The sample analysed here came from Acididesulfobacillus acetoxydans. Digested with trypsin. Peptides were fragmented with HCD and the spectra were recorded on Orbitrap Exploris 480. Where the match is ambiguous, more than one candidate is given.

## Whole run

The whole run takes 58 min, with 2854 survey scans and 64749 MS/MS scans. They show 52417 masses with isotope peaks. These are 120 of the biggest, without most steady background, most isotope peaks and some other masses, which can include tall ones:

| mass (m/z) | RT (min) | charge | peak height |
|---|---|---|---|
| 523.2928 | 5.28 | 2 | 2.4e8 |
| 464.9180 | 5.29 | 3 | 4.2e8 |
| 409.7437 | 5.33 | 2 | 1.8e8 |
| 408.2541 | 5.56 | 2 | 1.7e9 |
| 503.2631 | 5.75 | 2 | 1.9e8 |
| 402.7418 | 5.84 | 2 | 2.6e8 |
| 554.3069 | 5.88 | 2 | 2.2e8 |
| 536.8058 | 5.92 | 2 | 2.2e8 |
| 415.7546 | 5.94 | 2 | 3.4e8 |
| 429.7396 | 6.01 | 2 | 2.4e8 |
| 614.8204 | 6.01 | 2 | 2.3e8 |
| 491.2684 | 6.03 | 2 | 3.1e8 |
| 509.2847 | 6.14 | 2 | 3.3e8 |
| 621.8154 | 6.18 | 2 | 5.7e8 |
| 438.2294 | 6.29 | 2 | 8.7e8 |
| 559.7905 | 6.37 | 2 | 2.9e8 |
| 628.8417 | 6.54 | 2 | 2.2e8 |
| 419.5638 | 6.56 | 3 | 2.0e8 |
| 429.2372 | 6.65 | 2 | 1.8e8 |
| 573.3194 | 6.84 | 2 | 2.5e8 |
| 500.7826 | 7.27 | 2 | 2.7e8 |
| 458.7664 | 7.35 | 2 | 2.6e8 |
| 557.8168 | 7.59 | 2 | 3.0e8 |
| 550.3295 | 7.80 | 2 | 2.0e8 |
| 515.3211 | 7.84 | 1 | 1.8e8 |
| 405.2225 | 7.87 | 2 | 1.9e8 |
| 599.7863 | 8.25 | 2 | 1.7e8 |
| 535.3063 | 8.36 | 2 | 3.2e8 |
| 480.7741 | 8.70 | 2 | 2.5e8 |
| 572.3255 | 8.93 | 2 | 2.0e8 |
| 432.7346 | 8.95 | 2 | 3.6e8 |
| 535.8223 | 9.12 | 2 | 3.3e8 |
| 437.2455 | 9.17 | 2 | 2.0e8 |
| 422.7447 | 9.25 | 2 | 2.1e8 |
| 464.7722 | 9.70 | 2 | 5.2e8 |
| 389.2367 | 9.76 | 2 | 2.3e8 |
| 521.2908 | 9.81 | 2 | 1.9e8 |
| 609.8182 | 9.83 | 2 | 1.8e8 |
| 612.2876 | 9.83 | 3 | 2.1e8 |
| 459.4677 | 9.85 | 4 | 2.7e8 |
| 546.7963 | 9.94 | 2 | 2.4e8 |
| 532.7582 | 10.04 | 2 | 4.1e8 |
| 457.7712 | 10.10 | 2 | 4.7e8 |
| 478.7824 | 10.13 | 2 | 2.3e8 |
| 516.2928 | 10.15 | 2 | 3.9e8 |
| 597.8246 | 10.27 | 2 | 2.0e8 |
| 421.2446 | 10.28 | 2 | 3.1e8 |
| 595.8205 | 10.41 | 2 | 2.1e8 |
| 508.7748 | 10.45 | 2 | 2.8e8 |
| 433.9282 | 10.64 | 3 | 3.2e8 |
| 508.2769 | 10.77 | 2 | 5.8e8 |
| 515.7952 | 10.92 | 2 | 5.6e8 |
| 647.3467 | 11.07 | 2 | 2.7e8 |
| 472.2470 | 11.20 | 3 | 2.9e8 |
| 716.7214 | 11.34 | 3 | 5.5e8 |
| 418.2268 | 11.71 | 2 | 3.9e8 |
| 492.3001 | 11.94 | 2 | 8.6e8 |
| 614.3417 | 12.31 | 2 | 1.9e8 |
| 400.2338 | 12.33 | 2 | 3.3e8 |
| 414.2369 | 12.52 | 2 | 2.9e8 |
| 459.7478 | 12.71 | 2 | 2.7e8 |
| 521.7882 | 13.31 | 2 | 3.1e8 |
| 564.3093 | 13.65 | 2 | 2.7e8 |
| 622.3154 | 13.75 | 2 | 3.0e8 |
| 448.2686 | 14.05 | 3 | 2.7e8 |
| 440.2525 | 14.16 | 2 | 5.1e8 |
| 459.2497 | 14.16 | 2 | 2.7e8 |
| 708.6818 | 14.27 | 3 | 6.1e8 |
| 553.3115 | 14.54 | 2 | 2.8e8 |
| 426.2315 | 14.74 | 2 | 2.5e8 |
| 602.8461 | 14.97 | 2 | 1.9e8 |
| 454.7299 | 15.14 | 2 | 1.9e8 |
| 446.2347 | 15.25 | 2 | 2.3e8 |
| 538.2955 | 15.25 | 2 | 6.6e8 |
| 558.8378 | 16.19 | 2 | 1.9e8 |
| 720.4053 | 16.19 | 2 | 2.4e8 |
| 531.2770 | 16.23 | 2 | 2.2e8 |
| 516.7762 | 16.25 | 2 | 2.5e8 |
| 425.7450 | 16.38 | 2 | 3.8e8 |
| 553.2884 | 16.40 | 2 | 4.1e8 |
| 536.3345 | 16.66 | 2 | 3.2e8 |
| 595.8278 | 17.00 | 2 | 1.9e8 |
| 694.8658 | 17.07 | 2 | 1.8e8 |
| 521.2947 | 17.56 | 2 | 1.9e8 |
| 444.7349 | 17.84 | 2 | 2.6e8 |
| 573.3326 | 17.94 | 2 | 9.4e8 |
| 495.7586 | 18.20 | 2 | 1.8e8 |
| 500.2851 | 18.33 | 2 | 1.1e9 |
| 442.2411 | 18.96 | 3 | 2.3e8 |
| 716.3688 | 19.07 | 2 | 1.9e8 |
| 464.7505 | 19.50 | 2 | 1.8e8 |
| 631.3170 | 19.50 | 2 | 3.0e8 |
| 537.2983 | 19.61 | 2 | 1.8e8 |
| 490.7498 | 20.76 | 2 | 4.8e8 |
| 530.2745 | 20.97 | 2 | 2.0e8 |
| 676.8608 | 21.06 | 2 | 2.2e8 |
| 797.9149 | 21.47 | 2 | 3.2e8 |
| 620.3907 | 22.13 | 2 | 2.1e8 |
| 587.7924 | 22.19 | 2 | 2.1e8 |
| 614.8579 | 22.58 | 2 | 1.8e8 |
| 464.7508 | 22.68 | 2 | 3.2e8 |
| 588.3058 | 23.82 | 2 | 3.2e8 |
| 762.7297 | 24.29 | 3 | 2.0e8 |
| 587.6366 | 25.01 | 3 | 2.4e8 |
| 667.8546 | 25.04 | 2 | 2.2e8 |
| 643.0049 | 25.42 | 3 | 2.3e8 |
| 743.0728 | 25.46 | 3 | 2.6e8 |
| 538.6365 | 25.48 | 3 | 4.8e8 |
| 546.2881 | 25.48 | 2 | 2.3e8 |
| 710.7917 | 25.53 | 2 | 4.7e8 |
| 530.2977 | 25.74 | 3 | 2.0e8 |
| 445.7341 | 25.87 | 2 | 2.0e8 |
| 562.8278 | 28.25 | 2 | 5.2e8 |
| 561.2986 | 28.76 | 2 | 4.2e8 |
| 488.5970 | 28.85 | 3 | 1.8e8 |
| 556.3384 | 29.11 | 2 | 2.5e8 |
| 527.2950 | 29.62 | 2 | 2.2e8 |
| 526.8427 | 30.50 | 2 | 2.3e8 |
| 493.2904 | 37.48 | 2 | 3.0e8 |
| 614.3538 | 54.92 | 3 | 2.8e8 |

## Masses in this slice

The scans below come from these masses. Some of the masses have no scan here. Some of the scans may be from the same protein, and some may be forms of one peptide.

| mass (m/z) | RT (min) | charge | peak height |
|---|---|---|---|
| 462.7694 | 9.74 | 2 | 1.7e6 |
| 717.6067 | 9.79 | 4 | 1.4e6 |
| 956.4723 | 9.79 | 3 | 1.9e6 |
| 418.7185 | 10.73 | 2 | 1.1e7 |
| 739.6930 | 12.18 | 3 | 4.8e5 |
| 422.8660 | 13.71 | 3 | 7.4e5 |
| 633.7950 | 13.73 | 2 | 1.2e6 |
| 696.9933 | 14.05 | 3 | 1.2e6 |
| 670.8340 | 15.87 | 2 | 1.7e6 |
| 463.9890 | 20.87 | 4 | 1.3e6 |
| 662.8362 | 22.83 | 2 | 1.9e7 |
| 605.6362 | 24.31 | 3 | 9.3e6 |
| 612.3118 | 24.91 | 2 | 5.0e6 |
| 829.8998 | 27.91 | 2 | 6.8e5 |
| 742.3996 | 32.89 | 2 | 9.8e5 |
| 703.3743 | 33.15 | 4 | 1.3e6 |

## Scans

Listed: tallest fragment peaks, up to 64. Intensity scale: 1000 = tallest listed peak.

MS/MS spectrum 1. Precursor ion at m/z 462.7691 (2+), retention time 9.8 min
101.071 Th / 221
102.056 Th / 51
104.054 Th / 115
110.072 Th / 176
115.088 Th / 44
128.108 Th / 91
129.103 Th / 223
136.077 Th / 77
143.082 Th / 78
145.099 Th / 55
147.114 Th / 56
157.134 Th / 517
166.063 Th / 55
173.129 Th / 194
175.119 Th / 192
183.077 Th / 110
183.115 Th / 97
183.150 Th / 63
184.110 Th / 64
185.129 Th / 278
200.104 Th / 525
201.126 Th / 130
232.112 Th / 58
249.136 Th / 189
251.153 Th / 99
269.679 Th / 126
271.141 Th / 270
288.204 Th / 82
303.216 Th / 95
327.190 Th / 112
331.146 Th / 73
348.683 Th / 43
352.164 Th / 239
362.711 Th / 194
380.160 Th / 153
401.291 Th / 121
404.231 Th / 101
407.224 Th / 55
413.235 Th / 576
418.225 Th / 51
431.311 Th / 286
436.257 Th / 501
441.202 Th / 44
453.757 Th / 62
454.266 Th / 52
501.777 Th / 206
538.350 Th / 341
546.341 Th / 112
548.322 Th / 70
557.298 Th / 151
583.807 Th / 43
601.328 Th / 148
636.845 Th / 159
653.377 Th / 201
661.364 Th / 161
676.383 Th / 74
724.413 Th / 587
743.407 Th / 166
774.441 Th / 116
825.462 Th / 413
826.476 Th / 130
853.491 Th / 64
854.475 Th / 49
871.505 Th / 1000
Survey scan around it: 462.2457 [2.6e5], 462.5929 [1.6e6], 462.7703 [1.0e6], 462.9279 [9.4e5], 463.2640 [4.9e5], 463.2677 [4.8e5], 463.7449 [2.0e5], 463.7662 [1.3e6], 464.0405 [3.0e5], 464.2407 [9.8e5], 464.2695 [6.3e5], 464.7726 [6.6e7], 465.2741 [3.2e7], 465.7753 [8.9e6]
Peptide matches:
1) VTADHLIR 0.99
Source protein: Ribonucleoside-diphosphate reductase (DEACI_0682, A0A8S0VVS0)
Matched peaks:
m/z 110.072: Imm-H
m/z 173.129: a2
m/z 175.119: y1
m/z 183.115: b2-H2O
m/z 201.126: b2
m/z 269.679: y4 2+
m/z 288.204: y2
m/z 327.190: y5 2+
m/z 362.711: y6 2+
m/z 401.291: y3
m/z 404.231: y7-H2O 2+
m/z 413.235: y7 2+
m/z 538.350: y4
m/z 653.377: y5
m/z 724.413: y6
m/z 825.462: y7

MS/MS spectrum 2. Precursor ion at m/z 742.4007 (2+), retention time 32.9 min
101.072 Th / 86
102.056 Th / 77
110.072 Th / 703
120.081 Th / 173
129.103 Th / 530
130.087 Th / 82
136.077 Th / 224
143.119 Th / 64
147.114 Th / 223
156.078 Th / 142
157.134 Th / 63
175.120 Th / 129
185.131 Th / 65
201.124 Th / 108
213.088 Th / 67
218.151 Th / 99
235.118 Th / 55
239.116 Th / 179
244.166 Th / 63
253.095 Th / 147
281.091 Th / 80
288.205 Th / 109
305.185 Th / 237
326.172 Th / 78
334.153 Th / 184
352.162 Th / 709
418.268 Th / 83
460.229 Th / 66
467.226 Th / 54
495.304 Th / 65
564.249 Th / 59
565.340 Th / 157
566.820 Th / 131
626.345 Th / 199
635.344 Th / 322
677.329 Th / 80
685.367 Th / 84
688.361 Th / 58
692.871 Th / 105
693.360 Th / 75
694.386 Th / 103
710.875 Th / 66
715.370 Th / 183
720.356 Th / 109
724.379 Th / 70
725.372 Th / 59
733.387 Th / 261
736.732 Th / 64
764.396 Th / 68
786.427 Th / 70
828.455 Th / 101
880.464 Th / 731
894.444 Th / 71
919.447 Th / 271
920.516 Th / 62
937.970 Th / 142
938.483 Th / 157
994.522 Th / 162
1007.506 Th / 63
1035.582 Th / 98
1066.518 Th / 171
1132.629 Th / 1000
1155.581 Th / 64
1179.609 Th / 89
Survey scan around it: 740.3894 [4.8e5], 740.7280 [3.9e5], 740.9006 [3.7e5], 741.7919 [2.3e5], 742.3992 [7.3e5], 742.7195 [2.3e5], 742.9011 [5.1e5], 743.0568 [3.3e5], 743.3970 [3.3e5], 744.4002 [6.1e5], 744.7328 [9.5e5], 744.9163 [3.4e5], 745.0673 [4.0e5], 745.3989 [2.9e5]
Peptide matches:
1) VDHPDILEFISAK 0.99
Source protein: Ribonucleoside-diphosphate reductase (DEACI_0682, A0A8S0VVS0)
Matched peaks:
m/z 102.056: Imm-E
m/z 110.072: Imm-H
m/z 120.081: Imm-F
m/z 129.103: y1-H2O
m/z 130.087: y1-NH3
m/z 147.114: y1
m/z 201.124: y2-NH3
m/z 213.088: internal PD
m/z 218.151: y2
m/z 253.095: internal DH
m/z 305.185: y3
m/z 326.172: internal PDI
m/z 334.153: b3-H2O
m/z 352.162: b3
m/z 418.268: y4
m/z 460.229: b8 2+
m/z 564.249: b5
m/z 565.340: y5
m/z 566.820: y10 2+
m/z 626.345: y11-H2O 2+
m/z 635.344: y11 2+
m/z 677.329: b6
m/z 692.871: y12 2+
m/z 694.386: y6
m/z 715.370: internal PDILEF
m/z 733.387: precursor-H2O 2+
m/z 919.447: b8
m/z 1035.582: y9
m/z 1066.518: b9
m/z 1132.629: y10
m/z 1179.609: b10

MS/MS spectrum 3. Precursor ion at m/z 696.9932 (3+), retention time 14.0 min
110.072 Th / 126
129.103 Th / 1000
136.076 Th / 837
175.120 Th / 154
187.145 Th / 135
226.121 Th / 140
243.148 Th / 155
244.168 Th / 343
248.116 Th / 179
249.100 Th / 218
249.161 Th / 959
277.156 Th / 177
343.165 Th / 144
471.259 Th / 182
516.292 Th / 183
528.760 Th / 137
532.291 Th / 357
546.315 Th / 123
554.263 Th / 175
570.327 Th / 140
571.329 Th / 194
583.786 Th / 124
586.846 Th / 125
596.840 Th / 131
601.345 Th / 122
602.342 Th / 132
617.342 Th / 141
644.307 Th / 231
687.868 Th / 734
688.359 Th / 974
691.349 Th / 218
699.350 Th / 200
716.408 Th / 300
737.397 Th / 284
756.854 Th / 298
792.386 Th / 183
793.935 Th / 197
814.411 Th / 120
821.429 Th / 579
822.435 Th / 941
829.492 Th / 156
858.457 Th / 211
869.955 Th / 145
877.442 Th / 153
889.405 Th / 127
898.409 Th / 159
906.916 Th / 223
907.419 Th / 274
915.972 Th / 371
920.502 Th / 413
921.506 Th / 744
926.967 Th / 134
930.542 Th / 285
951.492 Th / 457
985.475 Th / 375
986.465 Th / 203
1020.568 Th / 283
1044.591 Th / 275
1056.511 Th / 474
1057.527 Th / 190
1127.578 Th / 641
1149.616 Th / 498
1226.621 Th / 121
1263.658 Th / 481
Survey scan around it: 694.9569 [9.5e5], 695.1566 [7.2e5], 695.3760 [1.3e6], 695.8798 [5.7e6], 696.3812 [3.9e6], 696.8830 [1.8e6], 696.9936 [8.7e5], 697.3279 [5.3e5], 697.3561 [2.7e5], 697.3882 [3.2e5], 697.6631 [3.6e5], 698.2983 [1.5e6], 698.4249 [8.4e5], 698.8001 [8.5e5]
Peptide matches:
1) YIDNAN[Deamidated]GNGLAGNGLHESGSK 0.80
2) YIDNANGN[Deamidated]GLAGNGLHESGSK 0.05
These differ only in where the modification sits.
Source protein: Ribonucleoside-diphosphate reductase (DEACI_0682, A0A8S0VVS0)
Matched peaks (first sequence):
m/z 110.072: Imm-H
m/z 129.103: y1-H2O
m/z 136.076: Imm-Y
m/z 249.161: a2
m/z 277.156: b2
m/z 343.165: internal IDN
m/z 528.760: y11 2+
m/z 644.307: y6
m/z 699.350: y15 2+
m/z 756.854: y16 2+
m/z 792.386: y17 2+
m/z 814.411: y8
m/z 898.409: y19-NH3 2+
m/z 906.916: y19 2+
m/z 907.419: y19 2+ M+1
m/z 985.475: y10
m/z 1056.511: y11
m/z 1226.621: y13

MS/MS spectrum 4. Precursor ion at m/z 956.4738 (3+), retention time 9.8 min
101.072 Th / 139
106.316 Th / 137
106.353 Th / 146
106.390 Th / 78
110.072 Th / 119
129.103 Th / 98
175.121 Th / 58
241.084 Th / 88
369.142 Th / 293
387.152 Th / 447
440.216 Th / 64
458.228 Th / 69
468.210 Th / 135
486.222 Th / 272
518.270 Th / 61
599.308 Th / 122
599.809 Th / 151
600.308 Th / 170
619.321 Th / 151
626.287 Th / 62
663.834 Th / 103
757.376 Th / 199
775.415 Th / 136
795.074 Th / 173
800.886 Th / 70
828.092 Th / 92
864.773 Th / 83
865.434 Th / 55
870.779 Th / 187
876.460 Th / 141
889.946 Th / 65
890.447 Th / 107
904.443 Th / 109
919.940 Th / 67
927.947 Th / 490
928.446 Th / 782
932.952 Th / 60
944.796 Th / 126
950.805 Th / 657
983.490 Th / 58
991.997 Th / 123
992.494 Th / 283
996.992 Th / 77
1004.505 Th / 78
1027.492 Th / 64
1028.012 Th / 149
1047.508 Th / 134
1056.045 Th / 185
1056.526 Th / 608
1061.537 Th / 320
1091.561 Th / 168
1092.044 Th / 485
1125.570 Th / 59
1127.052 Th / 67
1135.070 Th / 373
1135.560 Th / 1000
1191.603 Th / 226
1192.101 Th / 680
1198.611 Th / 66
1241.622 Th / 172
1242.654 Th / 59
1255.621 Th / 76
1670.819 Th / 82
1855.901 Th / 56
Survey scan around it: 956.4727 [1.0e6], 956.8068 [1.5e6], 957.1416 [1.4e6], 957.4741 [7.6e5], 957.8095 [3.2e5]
Peptide matches:
1) EEQVLSAGAKPSAGSEAGHGQTGVTGSQAR 0.99
Source protein: Ribonucleoside-diphosphate reductase (DEACI_0682, A0A8S0VVS0)
Matched peaks:
m/z 101.072: Imm-Q
m/z 110.072: Imm-H
m/z 175.121: y1
m/z 241.084: b2-H2O
m/z 369.142: b3-H2O
m/z 387.152: b3
m/z 458.228: a4
m/z 468.210: b4-H2O
m/z 486.222: b4
m/z 518.270: y5
m/z 599.308: b5
m/z 599.809: y12 2+
m/z 600.308: y12 2+ M+1
m/z 619.321: y6
m/z 663.834: y14 2+
m/z 757.376: b7
m/z 775.415: y8
m/z 876.460: y9
m/z 927.947: y20 2+
m/z 928.446: y20 2+ M+1
m/z 950.805: precursor-NH3 3+
m/z 983.490: y21-NH3 2+
m/z 991.997: y21 2+
m/z 992.494: y21 2+ M+1
m/z 1004.505: y10
m/z 1027.492: y22 2+
m/z 1047.508: y23-NH3 2+
m/z 1061.537: y11
m/z 1091.561: y24 2+
m/z 1135.070: y25 2+
m/z 1191.603: y26 2+
m/z 1198.611: y12
m/z 1255.621: y13
m/z 1670.819: y18

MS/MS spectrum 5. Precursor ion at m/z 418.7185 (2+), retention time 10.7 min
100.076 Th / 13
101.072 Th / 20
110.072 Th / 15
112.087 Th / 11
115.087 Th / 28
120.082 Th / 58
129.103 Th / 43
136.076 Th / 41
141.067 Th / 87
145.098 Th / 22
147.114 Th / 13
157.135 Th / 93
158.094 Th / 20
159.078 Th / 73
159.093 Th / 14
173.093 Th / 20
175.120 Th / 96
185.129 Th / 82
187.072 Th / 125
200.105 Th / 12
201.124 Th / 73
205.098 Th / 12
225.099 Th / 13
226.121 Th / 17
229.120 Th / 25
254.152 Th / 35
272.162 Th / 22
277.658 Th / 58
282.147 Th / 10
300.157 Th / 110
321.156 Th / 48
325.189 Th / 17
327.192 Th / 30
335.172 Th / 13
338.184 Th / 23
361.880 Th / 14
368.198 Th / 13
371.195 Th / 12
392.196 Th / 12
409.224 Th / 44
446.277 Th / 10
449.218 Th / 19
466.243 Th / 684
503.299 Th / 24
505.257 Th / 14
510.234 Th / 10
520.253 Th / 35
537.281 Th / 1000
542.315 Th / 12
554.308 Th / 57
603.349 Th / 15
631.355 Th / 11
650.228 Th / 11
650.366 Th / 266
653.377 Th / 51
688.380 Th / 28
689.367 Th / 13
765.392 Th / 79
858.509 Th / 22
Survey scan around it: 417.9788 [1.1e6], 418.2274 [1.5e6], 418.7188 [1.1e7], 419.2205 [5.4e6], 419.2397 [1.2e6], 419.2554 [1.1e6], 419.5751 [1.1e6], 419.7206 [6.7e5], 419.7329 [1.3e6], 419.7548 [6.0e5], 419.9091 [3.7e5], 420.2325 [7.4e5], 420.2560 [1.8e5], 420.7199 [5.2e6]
Peptide matches:
1) ADIAGAYR 0.99
Source protein: Ribonucleoside-diphosphate reductase (DEACI_0682, A0A8S0VVS0)
Matched peaks:
m/z 112.087: Imm-R-NH3
m/z 136.076: Imm-Y
m/z 157.135: internal IA-CO
m/z 158.094: y1-NH3
m/z 159.078: a2
m/z 175.120: y1
m/z 185.129: internal IA
m/z 187.072: b2
m/z 200.105: internal AGA
m/z 201.124: internal DI-CO
m/z 229.120: internal DI
m/z 272.162: a3
m/z 282.147: b3-H2O
m/z 300.157: b3
m/z 321.156: y2-NH3
m/z 338.184: y2
m/z 371.195: b4
m/z 392.196: y3-NH3
m/z 409.224: y3
m/z 449.218: y4-NH3
m/z 466.243: y4
m/z 520.253: y5-NH3
m/z 537.281: y5
m/z 650.366: y6
m/z 765.392: y7

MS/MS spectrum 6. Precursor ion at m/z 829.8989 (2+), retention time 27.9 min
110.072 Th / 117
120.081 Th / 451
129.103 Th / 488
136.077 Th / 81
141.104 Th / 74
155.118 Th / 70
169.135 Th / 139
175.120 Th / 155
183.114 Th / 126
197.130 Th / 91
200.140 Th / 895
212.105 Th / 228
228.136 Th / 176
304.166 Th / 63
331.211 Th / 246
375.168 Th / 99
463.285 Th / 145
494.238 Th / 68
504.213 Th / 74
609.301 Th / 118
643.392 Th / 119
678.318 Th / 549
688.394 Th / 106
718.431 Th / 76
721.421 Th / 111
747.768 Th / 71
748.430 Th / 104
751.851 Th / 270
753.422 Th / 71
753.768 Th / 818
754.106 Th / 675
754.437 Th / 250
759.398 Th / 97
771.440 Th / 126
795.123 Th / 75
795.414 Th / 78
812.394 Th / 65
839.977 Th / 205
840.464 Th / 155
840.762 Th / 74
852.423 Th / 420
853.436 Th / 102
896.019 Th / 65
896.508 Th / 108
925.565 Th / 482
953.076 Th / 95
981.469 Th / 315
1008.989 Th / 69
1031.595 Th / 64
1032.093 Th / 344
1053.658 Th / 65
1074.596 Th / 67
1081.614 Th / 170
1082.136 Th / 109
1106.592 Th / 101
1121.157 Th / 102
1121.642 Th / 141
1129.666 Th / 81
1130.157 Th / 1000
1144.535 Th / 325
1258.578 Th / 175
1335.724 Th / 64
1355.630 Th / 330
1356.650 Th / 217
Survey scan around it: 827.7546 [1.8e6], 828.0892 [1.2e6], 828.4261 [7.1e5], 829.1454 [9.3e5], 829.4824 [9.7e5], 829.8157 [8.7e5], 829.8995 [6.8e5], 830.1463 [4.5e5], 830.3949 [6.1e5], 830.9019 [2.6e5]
Peptide matches:
1) GVFPNYEGSVYDGVR 0.99
Source protein: Ribonucleoside-diphosphate reductase (DEACI_0682, A0A8S0VVS0)
Matched peaks:
m/z 120.081: Imm-F
m/z 129.103: a2
m/z 136.077: Imm-Y
m/z 175.120: y1
m/z 304.166: b3
m/z 331.211: y3
m/z 375.168: internal PNY
m/z 504.213: internal PNYE
m/z 609.301: y5
m/z 678.318: b6
m/z 751.851: y13 2+
m/z 795.414: y7
m/z 852.423: y8
m/z 981.469: y9
m/z 1144.535: y10
m/z 1258.578: y11
m/z 1355.630: y12

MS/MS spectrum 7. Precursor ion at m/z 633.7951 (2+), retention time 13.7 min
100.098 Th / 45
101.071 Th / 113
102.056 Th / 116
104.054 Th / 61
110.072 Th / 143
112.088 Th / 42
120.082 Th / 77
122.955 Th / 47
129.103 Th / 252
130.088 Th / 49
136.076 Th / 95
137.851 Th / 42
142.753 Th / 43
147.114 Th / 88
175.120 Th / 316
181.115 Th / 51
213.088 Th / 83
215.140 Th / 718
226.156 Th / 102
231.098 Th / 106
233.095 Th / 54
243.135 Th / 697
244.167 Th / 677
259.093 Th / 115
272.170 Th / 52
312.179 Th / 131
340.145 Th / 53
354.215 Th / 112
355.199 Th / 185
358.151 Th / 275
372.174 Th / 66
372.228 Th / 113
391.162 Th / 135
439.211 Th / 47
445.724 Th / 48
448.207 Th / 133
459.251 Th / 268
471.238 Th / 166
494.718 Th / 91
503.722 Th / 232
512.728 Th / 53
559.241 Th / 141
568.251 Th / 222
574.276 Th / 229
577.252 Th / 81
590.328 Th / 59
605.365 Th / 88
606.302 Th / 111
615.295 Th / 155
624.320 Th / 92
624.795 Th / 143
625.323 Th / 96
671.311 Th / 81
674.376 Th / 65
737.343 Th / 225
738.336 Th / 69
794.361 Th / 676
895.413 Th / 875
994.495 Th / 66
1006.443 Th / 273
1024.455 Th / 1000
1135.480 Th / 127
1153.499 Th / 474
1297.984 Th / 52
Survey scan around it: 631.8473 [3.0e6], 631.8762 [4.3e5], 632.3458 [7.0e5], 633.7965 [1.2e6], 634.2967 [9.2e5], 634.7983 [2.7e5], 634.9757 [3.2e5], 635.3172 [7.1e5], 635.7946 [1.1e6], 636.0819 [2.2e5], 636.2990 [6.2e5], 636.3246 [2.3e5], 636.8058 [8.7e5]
Peptide matches:
1) IEETGYDFHR 0.99
Source protein: Ribonucleoside-diphosphate reductase (DEACI_0682, A0A8S0VVS0)
Matched peaks:
m/z 102.056: Imm-E
m/z 110.072: Imm-H
m/z 112.088: Imm-R-NH3
m/z 120.082: Imm-F
m/z 136.076: Imm-Y
m/z 175.120: y1
m/z 213.088: internal ET-H2O
m/z 215.140: a2
m/z 231.098: internal ET
m/z 243.135: b2
m/z 259.093: internal EE
m/z 312.179: y2
m/z 372.174: b3
m/z 448.207: y7 2+
m/z 459.251: y3
m/z 503.722: y8-H2O 2+
m/z 512.728: y8 2+
m/z 568.251: y9-H2O 2+
m/z 574.276: y4
m/z 577.252: y9 2+
m/z 624.795: precursor-H2O 2+
m/z 737.343: y5
m/z 794.361: y6
m/z 895.413: y7
m/z 1006.443: y8-H2O
m/z 1024.455: y8
m/z 1135.480: y9-H2O
m/z 1153.499: y9

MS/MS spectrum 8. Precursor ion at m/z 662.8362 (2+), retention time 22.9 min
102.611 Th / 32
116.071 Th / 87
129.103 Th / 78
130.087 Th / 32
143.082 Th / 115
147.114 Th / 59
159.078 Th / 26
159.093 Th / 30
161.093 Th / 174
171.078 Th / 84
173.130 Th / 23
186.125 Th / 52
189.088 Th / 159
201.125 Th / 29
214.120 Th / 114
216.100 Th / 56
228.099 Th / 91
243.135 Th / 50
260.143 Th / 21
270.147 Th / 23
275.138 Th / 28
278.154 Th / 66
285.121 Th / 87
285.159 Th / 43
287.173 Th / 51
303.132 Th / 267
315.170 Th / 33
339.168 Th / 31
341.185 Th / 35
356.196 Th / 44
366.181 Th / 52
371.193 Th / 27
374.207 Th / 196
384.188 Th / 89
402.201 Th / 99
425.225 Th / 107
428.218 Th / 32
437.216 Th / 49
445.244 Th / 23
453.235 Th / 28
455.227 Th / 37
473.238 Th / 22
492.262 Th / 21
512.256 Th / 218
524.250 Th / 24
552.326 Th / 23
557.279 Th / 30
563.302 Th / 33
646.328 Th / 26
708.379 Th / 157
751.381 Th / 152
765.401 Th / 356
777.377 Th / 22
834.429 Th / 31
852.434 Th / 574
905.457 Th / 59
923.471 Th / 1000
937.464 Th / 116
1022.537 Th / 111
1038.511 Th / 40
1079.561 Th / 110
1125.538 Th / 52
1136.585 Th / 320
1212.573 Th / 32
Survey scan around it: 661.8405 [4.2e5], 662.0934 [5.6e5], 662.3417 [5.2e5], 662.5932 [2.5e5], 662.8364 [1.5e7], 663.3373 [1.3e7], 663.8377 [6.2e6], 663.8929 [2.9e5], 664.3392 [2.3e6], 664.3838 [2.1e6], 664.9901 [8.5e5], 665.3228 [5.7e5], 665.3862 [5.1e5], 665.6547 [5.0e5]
Peptide matches:
1) STGGVASGPVSFMK 0.99
Source protein: Ribonucleoside-diphosphate reductase (DEACI_0682, A0A8S0VVS0)
Matched peaks:
m/z 129.103: y1-H2O
m/z 130.087: y1-NH3
m/z 147.114: y1
m/z 159.078: internal TG
m/z 161.093: a2
m/z 171.078: b2-H2O
m/z 189.088: b2
m/z 214.120: internal GGV
m/z 216.100: internal TGG
m/z 228.099: b3-H2O
m/z 260.143: y2-H2O
m/z 275.138: a4
m/z 278.154: y2
m/z 285.121: b4-H2O
m/z 285.159: internal GGVA
m/z 303.132: b4
m/z 315.170: internal TGGV
m/z 341.185: internal SGPV
m/z 374.207: a5
m/z 384.188: b5-H2O
m/z 402.201: b5
m/z 425.225: y3
m/z 445.244: a6
m/z 453.235: y9-H2O 2+
m/z 455.227: b6-H2O
m/z 473.238: b6
m/z 512.256: y4
m/z 708.379: y6
m/z 765.401: y7
m/z 834.429: y8-H2O
m/z 852.434: y8
m/z 905.457: y9-H2O
m/z 923.471: y9
m/z 1022.537: y10
m/z 1079.561: y11
m/z 1136.585: y12

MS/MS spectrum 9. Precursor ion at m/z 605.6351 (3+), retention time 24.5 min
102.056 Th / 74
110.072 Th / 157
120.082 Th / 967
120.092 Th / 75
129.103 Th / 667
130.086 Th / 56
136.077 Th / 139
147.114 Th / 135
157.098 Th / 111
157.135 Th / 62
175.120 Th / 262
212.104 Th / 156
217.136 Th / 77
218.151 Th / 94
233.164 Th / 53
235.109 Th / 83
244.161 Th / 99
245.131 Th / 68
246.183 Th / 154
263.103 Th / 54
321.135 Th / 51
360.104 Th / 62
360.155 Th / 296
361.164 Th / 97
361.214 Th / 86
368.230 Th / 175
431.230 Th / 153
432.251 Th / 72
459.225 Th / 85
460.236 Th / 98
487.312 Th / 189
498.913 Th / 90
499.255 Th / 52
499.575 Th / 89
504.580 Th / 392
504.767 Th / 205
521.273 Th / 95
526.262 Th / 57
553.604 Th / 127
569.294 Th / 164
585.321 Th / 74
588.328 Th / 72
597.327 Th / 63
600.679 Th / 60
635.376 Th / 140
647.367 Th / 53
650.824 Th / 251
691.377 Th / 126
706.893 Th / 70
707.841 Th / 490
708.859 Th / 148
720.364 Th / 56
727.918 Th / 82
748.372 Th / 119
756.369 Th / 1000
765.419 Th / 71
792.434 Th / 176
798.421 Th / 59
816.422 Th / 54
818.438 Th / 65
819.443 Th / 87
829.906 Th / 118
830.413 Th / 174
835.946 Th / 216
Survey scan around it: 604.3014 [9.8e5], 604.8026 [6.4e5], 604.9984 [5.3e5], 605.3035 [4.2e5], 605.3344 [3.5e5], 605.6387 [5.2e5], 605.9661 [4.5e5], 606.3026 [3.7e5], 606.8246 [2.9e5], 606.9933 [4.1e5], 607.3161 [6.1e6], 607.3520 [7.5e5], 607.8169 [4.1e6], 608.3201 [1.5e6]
Compared with scan 6, this peptide measures about 156.10 Da heavier. The peaks in common include scan 6's y1. Shifted by that mass, divided by the ion's charge: that scan's y3 to 487.312 (y4 here), y13 2+ to 829.906 (y14 2+ here).
Peptide matches:
1) GVFPNYEGSVYDGVRR 0.99
Source protein: Ribonucleoside-diphosphate reductase (DEACI_0682, A0A8S0VVS0)
Matched peaks:
m/z 102.056: Imm-E
m/z 120.082: Imm-F
m/z 129.103: a2
m/z 136.077: Imm-Y
m/z 157.098: b2
m/z 175.120: y1
m/z 212.104: internal PN
m/z 217.136: internal FP-CO
m/z 244.161: y4 2+
m/z 245.131: internal FP
m/z 487.312: y4
m/z 504.580: y13 3+
m/z 504.767: y9 2+
m/z 553.604: y14 3+
m/z 569.294: y10 2+
m/z 585.321: y5-NH3
m/z 650.824: y11 2+
m/z 707.841: y12 2+
m/z 748.372: y6-NH3
m/z 756.369: y13 2+
m/z 829.906: y14 2+
m/z 830.413: y14 2+ M+1

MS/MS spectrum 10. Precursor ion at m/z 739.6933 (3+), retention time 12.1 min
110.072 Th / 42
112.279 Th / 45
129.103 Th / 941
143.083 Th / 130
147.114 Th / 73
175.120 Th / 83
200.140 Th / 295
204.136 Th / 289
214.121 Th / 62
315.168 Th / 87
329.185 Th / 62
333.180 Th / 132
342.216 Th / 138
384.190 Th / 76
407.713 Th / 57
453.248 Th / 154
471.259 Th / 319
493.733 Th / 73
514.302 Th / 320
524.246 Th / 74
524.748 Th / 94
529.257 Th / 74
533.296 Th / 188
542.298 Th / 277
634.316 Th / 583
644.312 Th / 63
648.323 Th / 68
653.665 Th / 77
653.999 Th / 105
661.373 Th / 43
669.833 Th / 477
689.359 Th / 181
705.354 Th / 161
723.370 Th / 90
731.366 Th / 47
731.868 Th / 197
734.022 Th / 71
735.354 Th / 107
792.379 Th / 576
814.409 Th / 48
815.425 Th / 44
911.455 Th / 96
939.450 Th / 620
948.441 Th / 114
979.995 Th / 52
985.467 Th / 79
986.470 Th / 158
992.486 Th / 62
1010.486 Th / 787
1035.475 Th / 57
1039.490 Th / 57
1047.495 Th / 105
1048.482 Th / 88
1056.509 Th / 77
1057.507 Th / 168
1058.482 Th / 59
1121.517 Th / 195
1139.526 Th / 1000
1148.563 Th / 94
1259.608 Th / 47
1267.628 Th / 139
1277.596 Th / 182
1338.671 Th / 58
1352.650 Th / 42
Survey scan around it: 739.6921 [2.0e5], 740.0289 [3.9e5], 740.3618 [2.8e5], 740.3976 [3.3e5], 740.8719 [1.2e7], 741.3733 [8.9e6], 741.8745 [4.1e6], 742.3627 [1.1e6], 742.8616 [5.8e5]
Peptide matches:
1) KYIDNANGNGLAGN[Deamidated]GLHESGSK 0.85
Source protein: Ribonucleoside-diphosphate reductase (DEACI_0682, A0A8S0VVS0)
Matched peaks:
m/z 110.072: Imm-H
m/z 129.103: y1-H2O
m/z 147.114: y1
m/z 407.713: y8 2+
m/z 493.733: y10 2+
m/z 524.246: b10 2+
m/z 524.748: b10 2+ M+1
m/z 529.257: y11 2+
m/z 634.316: b5
m/z 644.312: y6
m/z 705.354: b6
m/z 734.022: precursor-NH3 3+
m/z 792.379: y17 2+
m/z 814.409: y8
m/z 986.470: y10
m/z 992.486: b20 2+
m/z 1039.490: y11-H2O
m/z 1047.495: b10
m/z 1057.507: y11

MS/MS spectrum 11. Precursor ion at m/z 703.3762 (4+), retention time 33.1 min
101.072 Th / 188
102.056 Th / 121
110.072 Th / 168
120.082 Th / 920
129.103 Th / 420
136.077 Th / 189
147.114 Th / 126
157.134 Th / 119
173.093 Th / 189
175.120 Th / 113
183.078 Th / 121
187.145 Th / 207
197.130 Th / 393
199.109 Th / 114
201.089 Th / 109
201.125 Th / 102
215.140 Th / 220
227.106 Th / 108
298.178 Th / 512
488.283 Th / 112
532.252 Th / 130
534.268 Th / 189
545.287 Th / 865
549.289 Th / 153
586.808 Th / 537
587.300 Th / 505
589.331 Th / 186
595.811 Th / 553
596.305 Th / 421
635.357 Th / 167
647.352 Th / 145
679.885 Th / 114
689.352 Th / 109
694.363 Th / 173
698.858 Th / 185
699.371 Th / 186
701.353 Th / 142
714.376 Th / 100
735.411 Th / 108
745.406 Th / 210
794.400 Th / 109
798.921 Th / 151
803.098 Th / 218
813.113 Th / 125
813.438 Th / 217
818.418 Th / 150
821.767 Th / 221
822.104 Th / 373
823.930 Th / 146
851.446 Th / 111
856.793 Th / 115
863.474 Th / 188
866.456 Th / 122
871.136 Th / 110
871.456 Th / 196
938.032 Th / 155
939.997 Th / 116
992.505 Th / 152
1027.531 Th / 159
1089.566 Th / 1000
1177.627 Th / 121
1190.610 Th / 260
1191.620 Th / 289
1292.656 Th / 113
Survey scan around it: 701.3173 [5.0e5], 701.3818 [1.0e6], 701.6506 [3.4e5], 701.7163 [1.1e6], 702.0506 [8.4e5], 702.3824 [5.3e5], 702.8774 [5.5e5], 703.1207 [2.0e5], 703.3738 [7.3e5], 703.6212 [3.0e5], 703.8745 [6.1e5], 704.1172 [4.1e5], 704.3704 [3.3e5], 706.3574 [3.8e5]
Peptide matches:
1) GANMGILRVDHPDILEFISAKENNR via the M+1 peak 0.65
Source protein: Ribonucleoside-diphosphate reductase (DEACI_0682, A0A8S0VVS0), if the peptide is right
Matched peaks:
m/z 101.072: a2
m/z 102.056: Imm-E
m/z 110.072: Imm-H
m/z 120.082: Imm-F
m/z 175.120: y1
m/z 532.252: y4
m/z 549.289: y14 3+
m/z 698.858: precursor-NH3 4+
m/z 803.098: b22 3+
m/z 813.438: b8
m/z 818.418: y7
m/z 866.456: b16 2+
m/z 939.997: b17 2+
m/z 1027.531: b10
m/z 1190.610: y10-NH3
m/z 1191.620: y10-NH3 M+1

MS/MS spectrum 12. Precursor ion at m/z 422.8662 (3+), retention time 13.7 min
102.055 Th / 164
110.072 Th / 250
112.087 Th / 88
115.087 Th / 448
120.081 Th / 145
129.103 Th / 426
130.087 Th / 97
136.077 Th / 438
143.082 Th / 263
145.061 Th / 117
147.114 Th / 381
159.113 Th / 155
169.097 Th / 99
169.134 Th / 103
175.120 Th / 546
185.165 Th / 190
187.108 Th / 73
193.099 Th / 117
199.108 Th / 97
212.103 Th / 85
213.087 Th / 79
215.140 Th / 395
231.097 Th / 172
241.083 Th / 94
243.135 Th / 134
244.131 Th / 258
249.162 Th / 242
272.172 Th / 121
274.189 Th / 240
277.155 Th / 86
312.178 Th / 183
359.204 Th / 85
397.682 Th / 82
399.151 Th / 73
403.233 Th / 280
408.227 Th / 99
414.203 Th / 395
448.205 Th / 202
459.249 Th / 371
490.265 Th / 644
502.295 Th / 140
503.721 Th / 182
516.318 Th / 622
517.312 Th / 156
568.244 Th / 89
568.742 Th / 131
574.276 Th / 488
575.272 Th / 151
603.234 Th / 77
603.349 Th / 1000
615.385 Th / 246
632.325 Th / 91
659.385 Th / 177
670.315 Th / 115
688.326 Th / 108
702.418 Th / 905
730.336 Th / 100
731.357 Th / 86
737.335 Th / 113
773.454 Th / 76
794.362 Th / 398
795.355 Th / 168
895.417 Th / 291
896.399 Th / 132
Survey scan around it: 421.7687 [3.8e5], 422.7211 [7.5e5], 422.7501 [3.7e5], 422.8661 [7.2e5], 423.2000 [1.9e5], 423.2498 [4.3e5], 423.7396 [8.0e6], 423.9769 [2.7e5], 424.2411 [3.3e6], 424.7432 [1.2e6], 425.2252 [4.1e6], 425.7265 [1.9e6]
Same neutral mass as scan 7, in a different charge state and at about the same time. Shared peaks include scan 7's y1, y2, y3, y4, y5, y6, y7 and y7 2+.
Peptide matches:
1) IEETGYDFHR 0.99
Source protein: Ribonucleoside-diphosphate reductase (DEACI_0682, A0A8S0VVS0)
Matched peaks:
m/z 102.055: Imm-E
m/z 110.072: Imm-H
m/z 112.087: Imm-R-NH3
m/z 120.081: Imm-F
m/z 136.077: Imm-Y
m/z 175.120: y1
m/z 215.140: a2
m/z 243.135: b2
m/z 312.178: y2
m/z 397.682: y6 2+
m/z 448.205: y7 2+
m/z 459.249: y3
m/z 503.721: y8-H2O 2+
m/z 568.244: y9-H2O 2+
m/z 568.742: y9-NH3 2+
m/z 574.276: y4
m/z 737.335: y5
m/z 794.362: y6
m/z 895.417: y7
Probable co-eluting peptide: SGVLSEVR [z=2] - b2 145.061, b3 244.131, y2 274.189, y3 403.233, y4 490.265, y5 603.349, y6 702.418

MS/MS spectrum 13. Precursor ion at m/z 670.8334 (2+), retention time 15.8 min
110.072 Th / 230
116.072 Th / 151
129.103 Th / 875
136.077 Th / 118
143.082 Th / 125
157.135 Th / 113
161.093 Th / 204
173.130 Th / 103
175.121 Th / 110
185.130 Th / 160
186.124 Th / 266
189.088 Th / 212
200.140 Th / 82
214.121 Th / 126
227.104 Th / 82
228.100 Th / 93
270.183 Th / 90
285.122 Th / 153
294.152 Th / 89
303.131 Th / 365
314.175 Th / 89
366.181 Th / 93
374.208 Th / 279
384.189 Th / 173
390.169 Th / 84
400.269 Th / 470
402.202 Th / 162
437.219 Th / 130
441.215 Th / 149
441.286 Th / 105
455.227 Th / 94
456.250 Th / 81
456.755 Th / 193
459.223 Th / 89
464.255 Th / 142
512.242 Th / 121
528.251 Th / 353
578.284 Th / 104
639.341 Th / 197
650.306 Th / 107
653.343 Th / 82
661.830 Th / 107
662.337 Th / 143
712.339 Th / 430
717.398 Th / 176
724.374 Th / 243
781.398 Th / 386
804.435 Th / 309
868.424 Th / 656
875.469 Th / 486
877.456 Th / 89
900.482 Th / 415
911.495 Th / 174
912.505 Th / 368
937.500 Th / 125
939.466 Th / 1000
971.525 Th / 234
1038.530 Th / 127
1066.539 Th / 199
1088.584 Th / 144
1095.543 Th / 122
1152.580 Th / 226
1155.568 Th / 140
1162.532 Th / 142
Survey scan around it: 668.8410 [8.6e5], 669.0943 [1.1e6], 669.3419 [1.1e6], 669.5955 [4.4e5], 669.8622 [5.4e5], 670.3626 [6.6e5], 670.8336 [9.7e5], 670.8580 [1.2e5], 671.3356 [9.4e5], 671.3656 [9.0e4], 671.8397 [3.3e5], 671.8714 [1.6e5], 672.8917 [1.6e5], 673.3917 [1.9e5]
Against scan 8, the neutral mass is about 15.99 Da heavier. Shared peaks include that scan's b2, b4 and b5. Moved by the same mass: scan 8's y2 to 294.152, y3 to 441.215, y4 to 528.251, y6 to 724.374, y7 to 781.398.
Peptide matches:
1) STGGVASGPVSFM[Oxidation]K 0.99
Source protein: Ribonucleoside-diphosphate reductase (DEACI_0682, A0A8S0VVS0)
Matched peaks:
m/z 129.103: y1-H2O
m/z 161.093: a2
m/z 189.088: b2
m/z 214.121: internal GGV
m/z 228.100: b3-H2O
m/z 285.122: b4-H2O
m/z 294.152: y2
m/z 303.131: b4
m/z 374.208: a5
m/z 384.189: b5-H2O
m/z 402.202: b5
m/z 441.215: y3
m/z 455.227: b6-H2O
m/z 464.255: y4-CH4SO
m/z 528.251: y4
m/z 661.830: precursor-H2O 2+
m/z 662.337: precursor-H2O 2+ M+1
m/z 717.398: y7-CH4SO
m/z 724.374: y6
m/z 781.398: y7
m/z 804.435: y8-CH4SO
m/z 868.424: y8
m/z 875.469: y9-CH4SO
m/z 939.466: y9
m/z 1038.530: y10
m/z 1088.584: y12-CH4SO
m/z 1095.543: y11
m/z 1152.580: y12

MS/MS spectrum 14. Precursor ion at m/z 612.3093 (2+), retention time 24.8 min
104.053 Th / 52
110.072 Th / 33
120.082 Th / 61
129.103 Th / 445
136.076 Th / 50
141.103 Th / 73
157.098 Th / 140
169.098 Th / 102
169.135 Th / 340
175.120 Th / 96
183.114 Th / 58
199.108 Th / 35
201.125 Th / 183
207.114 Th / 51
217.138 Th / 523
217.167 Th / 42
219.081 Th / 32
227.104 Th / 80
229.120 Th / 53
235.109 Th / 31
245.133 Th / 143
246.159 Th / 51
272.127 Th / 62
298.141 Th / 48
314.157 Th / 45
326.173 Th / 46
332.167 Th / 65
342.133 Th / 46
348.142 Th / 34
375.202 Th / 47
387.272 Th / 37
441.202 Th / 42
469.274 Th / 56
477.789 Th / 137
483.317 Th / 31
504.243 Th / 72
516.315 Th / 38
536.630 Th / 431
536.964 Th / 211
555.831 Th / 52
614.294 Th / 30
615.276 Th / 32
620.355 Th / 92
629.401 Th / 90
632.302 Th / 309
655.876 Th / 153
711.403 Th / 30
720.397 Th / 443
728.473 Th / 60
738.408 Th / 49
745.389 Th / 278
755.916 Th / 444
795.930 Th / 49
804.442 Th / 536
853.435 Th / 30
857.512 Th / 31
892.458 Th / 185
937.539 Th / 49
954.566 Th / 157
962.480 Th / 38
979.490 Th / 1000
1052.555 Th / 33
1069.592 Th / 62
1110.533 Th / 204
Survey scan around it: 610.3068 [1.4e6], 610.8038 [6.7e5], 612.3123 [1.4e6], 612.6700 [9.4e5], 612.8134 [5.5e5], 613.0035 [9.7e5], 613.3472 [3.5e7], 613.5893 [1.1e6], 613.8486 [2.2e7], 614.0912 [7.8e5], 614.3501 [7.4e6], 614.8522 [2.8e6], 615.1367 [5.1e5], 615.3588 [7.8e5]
Peptide matches:
1) IMSFIQEEAR 0.99
Source protein: Ribonucleoside-diphosphate reductase (DEACI_0682, A0A8S0VVS0)
Matched peaks:
m/z 104.053: Imm-M
m/z 120.082: Imm-F
m/z 175.120: y1
m/z 217.138: a2
m/z 245.133: b2
m/z 246.159: y2
m/z 314.157: b3-H2O
m/z 332.167: b3
m/z 375.202: y3
m/z 504.243: y4
m/z 614.294: y5-H2O
m/z 615.276: y5-NH3
m/z 632.302: y5
m/z 745.389: y6
m/z 892.458: y7
m/z 979.490: y8
m/z 1110.533: y9

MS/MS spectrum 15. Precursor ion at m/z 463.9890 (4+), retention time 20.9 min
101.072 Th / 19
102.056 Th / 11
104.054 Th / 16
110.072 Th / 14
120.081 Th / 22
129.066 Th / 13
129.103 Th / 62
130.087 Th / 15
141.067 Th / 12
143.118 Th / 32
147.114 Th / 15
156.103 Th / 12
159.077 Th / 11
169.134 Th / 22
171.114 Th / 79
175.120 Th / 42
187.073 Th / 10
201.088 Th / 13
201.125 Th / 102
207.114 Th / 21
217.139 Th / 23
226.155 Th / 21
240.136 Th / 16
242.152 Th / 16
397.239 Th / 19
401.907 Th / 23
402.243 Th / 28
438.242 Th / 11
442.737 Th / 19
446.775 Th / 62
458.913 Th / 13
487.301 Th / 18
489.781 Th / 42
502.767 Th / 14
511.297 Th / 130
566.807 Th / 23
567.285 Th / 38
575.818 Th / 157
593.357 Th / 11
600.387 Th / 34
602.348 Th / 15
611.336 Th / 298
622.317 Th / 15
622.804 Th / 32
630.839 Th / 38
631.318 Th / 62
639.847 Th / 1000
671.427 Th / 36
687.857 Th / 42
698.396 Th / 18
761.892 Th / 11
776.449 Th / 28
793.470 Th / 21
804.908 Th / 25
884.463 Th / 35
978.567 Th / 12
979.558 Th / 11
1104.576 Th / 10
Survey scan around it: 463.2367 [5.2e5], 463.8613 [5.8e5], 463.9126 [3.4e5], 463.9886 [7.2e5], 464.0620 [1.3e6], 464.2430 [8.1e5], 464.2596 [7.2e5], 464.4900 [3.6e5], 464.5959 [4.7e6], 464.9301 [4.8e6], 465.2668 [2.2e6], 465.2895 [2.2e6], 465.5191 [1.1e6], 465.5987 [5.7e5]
Peptide matches:
1) IMSFIQEEARKESER 0.90
Source protein: Ribonucleoside-diphosphate reductase (DEACI_0682, A0A8S0VVS0)
Matched peaks:
m/z 101.072: Imm-Q
m/z 102.056: Imm-E
m/z 104.054: Imm-M
m/z 120.081: Imm-F
m/z 175.120: y1
m/z 217.139: a2
m/z 438.242: y7 2+
m/z 502.767: y8 2+
m/z 567.285: y9 2+
m/z 622.804: y10-NH3 2+
m/z 631.318: y10 2+
m/z 687.857: y11 2+
m/z 804.908: y13 2+

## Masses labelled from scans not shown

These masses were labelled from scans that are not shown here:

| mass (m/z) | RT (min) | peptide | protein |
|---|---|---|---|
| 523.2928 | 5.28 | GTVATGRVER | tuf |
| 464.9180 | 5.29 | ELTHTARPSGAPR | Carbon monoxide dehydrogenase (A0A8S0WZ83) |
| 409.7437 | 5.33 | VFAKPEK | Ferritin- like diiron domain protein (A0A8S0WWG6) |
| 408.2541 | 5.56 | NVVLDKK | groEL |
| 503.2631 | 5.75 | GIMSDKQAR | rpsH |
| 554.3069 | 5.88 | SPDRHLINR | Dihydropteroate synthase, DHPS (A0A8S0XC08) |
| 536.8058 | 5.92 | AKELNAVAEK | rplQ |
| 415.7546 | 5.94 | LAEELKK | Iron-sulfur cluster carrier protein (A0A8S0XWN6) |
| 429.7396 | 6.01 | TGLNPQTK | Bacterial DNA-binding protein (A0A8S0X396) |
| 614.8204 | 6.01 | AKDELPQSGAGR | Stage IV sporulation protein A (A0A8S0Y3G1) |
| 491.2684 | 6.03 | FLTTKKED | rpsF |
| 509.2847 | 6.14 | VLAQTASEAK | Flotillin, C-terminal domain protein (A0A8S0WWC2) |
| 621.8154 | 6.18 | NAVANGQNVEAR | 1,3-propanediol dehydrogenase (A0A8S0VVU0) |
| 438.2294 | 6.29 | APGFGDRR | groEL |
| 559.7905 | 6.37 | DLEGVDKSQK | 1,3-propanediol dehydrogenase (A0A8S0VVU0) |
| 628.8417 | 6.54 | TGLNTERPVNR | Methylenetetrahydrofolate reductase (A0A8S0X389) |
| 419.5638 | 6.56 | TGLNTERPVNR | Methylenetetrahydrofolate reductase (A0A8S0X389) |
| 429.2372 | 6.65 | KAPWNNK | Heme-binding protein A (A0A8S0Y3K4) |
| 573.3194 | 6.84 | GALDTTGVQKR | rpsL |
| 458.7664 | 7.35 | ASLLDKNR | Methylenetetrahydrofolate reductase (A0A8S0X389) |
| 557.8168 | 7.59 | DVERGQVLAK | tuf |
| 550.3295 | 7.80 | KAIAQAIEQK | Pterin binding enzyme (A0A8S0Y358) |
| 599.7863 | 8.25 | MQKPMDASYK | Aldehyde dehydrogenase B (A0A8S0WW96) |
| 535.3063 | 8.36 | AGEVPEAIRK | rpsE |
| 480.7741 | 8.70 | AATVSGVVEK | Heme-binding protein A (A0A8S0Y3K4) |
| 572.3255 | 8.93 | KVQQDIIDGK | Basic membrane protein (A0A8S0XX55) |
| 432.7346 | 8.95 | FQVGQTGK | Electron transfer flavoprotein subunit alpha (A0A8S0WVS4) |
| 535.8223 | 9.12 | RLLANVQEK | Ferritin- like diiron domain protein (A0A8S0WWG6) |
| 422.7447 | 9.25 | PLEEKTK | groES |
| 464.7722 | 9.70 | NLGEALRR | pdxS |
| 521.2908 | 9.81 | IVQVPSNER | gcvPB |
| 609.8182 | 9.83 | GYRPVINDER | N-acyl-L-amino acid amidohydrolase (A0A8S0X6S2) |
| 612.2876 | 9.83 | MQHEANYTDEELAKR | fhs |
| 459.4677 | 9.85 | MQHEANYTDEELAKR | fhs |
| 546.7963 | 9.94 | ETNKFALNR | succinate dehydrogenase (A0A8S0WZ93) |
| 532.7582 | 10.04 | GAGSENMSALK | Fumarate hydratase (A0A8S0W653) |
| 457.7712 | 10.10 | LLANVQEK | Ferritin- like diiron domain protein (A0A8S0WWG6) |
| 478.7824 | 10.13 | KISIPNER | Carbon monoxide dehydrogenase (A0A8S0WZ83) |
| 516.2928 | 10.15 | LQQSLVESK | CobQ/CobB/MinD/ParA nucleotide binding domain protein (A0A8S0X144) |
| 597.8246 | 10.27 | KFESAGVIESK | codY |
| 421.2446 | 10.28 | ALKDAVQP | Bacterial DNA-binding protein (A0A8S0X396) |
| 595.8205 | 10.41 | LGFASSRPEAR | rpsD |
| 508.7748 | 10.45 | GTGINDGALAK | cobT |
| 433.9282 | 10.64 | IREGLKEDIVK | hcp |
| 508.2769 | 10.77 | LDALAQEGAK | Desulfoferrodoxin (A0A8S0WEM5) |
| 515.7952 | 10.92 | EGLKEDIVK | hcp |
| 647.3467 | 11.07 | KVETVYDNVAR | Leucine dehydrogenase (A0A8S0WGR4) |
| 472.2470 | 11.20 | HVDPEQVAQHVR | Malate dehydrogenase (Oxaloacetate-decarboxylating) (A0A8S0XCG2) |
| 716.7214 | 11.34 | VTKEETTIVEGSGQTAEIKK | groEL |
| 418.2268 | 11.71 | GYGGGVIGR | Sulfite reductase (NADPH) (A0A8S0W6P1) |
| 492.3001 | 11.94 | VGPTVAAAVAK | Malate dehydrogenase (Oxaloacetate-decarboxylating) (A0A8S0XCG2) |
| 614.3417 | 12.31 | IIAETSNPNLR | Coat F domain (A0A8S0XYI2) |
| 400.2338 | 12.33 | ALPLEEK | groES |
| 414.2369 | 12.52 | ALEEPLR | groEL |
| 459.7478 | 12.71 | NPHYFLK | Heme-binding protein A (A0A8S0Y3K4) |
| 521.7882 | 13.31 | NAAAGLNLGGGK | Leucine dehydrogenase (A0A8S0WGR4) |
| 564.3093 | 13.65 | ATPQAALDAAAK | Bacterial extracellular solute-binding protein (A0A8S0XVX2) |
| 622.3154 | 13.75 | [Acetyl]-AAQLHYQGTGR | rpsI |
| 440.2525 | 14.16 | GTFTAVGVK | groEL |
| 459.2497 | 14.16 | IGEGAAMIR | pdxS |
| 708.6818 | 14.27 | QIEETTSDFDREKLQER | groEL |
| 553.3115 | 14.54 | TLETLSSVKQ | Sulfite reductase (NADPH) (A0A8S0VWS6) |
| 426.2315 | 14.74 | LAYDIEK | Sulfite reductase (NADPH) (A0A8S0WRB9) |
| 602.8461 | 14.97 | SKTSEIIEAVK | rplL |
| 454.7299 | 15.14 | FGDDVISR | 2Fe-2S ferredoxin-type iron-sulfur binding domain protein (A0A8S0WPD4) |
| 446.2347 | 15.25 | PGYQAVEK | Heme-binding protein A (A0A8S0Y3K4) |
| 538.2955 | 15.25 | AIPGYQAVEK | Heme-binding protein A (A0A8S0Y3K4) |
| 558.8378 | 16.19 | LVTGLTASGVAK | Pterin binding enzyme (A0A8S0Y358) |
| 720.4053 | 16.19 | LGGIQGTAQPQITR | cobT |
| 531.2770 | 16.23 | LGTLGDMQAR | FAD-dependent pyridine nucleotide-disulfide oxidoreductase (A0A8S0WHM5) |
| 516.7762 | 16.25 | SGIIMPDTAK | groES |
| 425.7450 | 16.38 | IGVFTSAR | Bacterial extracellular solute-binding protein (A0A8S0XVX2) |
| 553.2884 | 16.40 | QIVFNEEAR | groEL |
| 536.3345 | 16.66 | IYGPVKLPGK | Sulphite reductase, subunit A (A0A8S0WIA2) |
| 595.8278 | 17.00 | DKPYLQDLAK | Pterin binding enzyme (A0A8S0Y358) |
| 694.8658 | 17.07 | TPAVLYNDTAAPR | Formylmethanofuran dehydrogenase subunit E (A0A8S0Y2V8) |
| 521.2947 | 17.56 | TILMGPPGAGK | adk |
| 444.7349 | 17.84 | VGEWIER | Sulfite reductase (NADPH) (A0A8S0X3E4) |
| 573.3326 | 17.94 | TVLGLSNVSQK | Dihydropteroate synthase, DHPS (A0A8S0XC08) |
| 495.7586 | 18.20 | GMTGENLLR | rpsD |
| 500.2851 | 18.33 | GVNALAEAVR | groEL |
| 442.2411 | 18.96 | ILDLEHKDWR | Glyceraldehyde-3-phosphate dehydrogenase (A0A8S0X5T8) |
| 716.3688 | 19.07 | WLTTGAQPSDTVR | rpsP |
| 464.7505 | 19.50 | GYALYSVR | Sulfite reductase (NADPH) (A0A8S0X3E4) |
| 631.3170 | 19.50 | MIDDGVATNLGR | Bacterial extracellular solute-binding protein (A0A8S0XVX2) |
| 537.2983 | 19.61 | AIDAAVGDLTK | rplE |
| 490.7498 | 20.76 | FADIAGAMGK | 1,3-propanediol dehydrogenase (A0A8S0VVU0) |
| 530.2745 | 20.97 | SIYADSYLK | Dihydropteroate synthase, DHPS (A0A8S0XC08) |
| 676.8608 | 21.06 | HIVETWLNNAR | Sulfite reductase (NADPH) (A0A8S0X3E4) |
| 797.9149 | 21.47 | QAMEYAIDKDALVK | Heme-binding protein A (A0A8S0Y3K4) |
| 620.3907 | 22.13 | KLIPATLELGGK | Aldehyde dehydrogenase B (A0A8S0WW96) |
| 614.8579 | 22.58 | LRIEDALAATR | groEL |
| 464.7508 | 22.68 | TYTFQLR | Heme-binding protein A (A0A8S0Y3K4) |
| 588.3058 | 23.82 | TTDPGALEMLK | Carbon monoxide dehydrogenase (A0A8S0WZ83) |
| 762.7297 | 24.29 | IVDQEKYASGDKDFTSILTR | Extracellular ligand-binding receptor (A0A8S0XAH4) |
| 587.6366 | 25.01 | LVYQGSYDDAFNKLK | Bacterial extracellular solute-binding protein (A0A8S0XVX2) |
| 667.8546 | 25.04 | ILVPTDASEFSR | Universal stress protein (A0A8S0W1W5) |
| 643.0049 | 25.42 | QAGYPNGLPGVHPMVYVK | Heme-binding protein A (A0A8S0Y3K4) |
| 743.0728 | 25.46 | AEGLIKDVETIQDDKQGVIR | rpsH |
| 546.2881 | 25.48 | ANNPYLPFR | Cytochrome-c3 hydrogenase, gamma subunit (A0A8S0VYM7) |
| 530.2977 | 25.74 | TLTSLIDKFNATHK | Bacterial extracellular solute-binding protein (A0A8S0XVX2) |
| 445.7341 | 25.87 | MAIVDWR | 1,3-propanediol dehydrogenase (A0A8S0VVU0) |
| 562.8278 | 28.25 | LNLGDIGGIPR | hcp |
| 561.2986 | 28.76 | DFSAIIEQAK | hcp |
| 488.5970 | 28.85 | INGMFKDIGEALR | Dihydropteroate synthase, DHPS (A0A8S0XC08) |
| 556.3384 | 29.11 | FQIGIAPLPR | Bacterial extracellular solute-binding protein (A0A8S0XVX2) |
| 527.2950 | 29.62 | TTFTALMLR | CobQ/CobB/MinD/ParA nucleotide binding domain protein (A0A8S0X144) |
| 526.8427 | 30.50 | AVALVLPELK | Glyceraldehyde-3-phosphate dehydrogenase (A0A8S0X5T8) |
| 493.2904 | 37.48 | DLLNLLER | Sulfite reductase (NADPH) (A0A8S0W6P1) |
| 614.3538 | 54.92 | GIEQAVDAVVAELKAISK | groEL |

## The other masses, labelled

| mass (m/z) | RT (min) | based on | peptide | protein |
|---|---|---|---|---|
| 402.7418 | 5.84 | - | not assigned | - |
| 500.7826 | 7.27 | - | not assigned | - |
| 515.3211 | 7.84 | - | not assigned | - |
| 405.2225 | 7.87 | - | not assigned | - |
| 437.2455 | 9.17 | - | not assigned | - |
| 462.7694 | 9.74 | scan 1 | VTADHLIR | Ribonucleoside-diphosphate reductase (A0A8S0VVS0) |
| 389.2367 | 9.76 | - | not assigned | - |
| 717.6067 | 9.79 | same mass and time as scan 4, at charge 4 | EEQVLSAGAKPSAGSEAGHGQTGVTGSQAR | Ribonucleoside-diphosphate reductase (A0A8S0VVS0) |
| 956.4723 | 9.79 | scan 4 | EEQVLSAGAKPSAGSEAGHGQTGVTGSQAR | Ribonucleoside-diphosphate reductase (A0A8S0VVS0) |
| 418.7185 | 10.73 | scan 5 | ADIAGAYR | Ribonucleoside-diphosphate reductase (A0A8S0VVS0) |
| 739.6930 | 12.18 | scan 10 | KYIDNANGNGLAGN[Deamidated]GLHESGSK | Ribonucleoside-diphosphate reductase (A0A8S0VVS0) |
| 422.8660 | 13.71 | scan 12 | IEETGYDFHR | Ribonucleoside-diphosphate reductase (A0A8S0VVS0) |
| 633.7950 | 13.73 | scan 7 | IEETGYDFHR | Ribonucleoside-diphosphate reductase (A0A8S0VVS0) |
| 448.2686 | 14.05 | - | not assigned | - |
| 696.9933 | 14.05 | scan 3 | YIDNAN[Deamidated]GNGLAGNGLHESGSK (site uncertain) | Ribonucleoside-diphosphate reductase (A0A8S0VVS0) |
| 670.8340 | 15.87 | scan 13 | STGGVASGPVSFM[Oxidation]K | Ribonucleoside-diphosphate reductase (A0A8S0VVS0) |
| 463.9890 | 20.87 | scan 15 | IMSFIQEEARKESER | Ribonucleoside-diphosphate reductase (A0A8S0VVS0) |
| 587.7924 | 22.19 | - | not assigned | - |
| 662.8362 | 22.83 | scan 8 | STGGVASGPVSFMK | Ribonucleoside-diphosphate reductase (A0A8S0VVS0) |
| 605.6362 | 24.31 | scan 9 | GVFPNYEGSVYDGVRR | Ribonucleoside-diphosphate reductase (A0A8S0VVS0) |
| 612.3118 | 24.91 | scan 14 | IMSFIQEEAR | Ribonucleoside-diphosphate reductase (A0A8S0VVS0) |
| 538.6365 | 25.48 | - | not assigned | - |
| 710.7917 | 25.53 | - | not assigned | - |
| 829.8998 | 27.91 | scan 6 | GVFPNYEGSVYDGVR | Ribonucleoside-diphosphate reductase (A0A8S0VVS0) |
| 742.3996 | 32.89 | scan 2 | VDHPDILEFISAK | Ribonucleoside-diphosphate reductase (A0A8S0VVS0) |
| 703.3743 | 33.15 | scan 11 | GANMGILRVDHPDILEFISAKENNR via the M+1 peak (uncertain) | Ribonucleoside-diphosphate reductase (A0A8S0VVS0), if the peptide is right |

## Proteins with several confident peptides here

- Scans 1, 2, 3, 4, 5, 6, 7, 8, 9, 10, 12, 13, 14 and 15: 12 peptides of Ribonucleoside-diphosphate reductase (DEACI_0682, A0A8S0VVS0). These scans cover residues 146-159, 184-196, 345-352, 485-494, 751-765, 771-786, 913-920, 939-968 and 1096-1117 of its 1198 residues. Scan 11 may belong here too.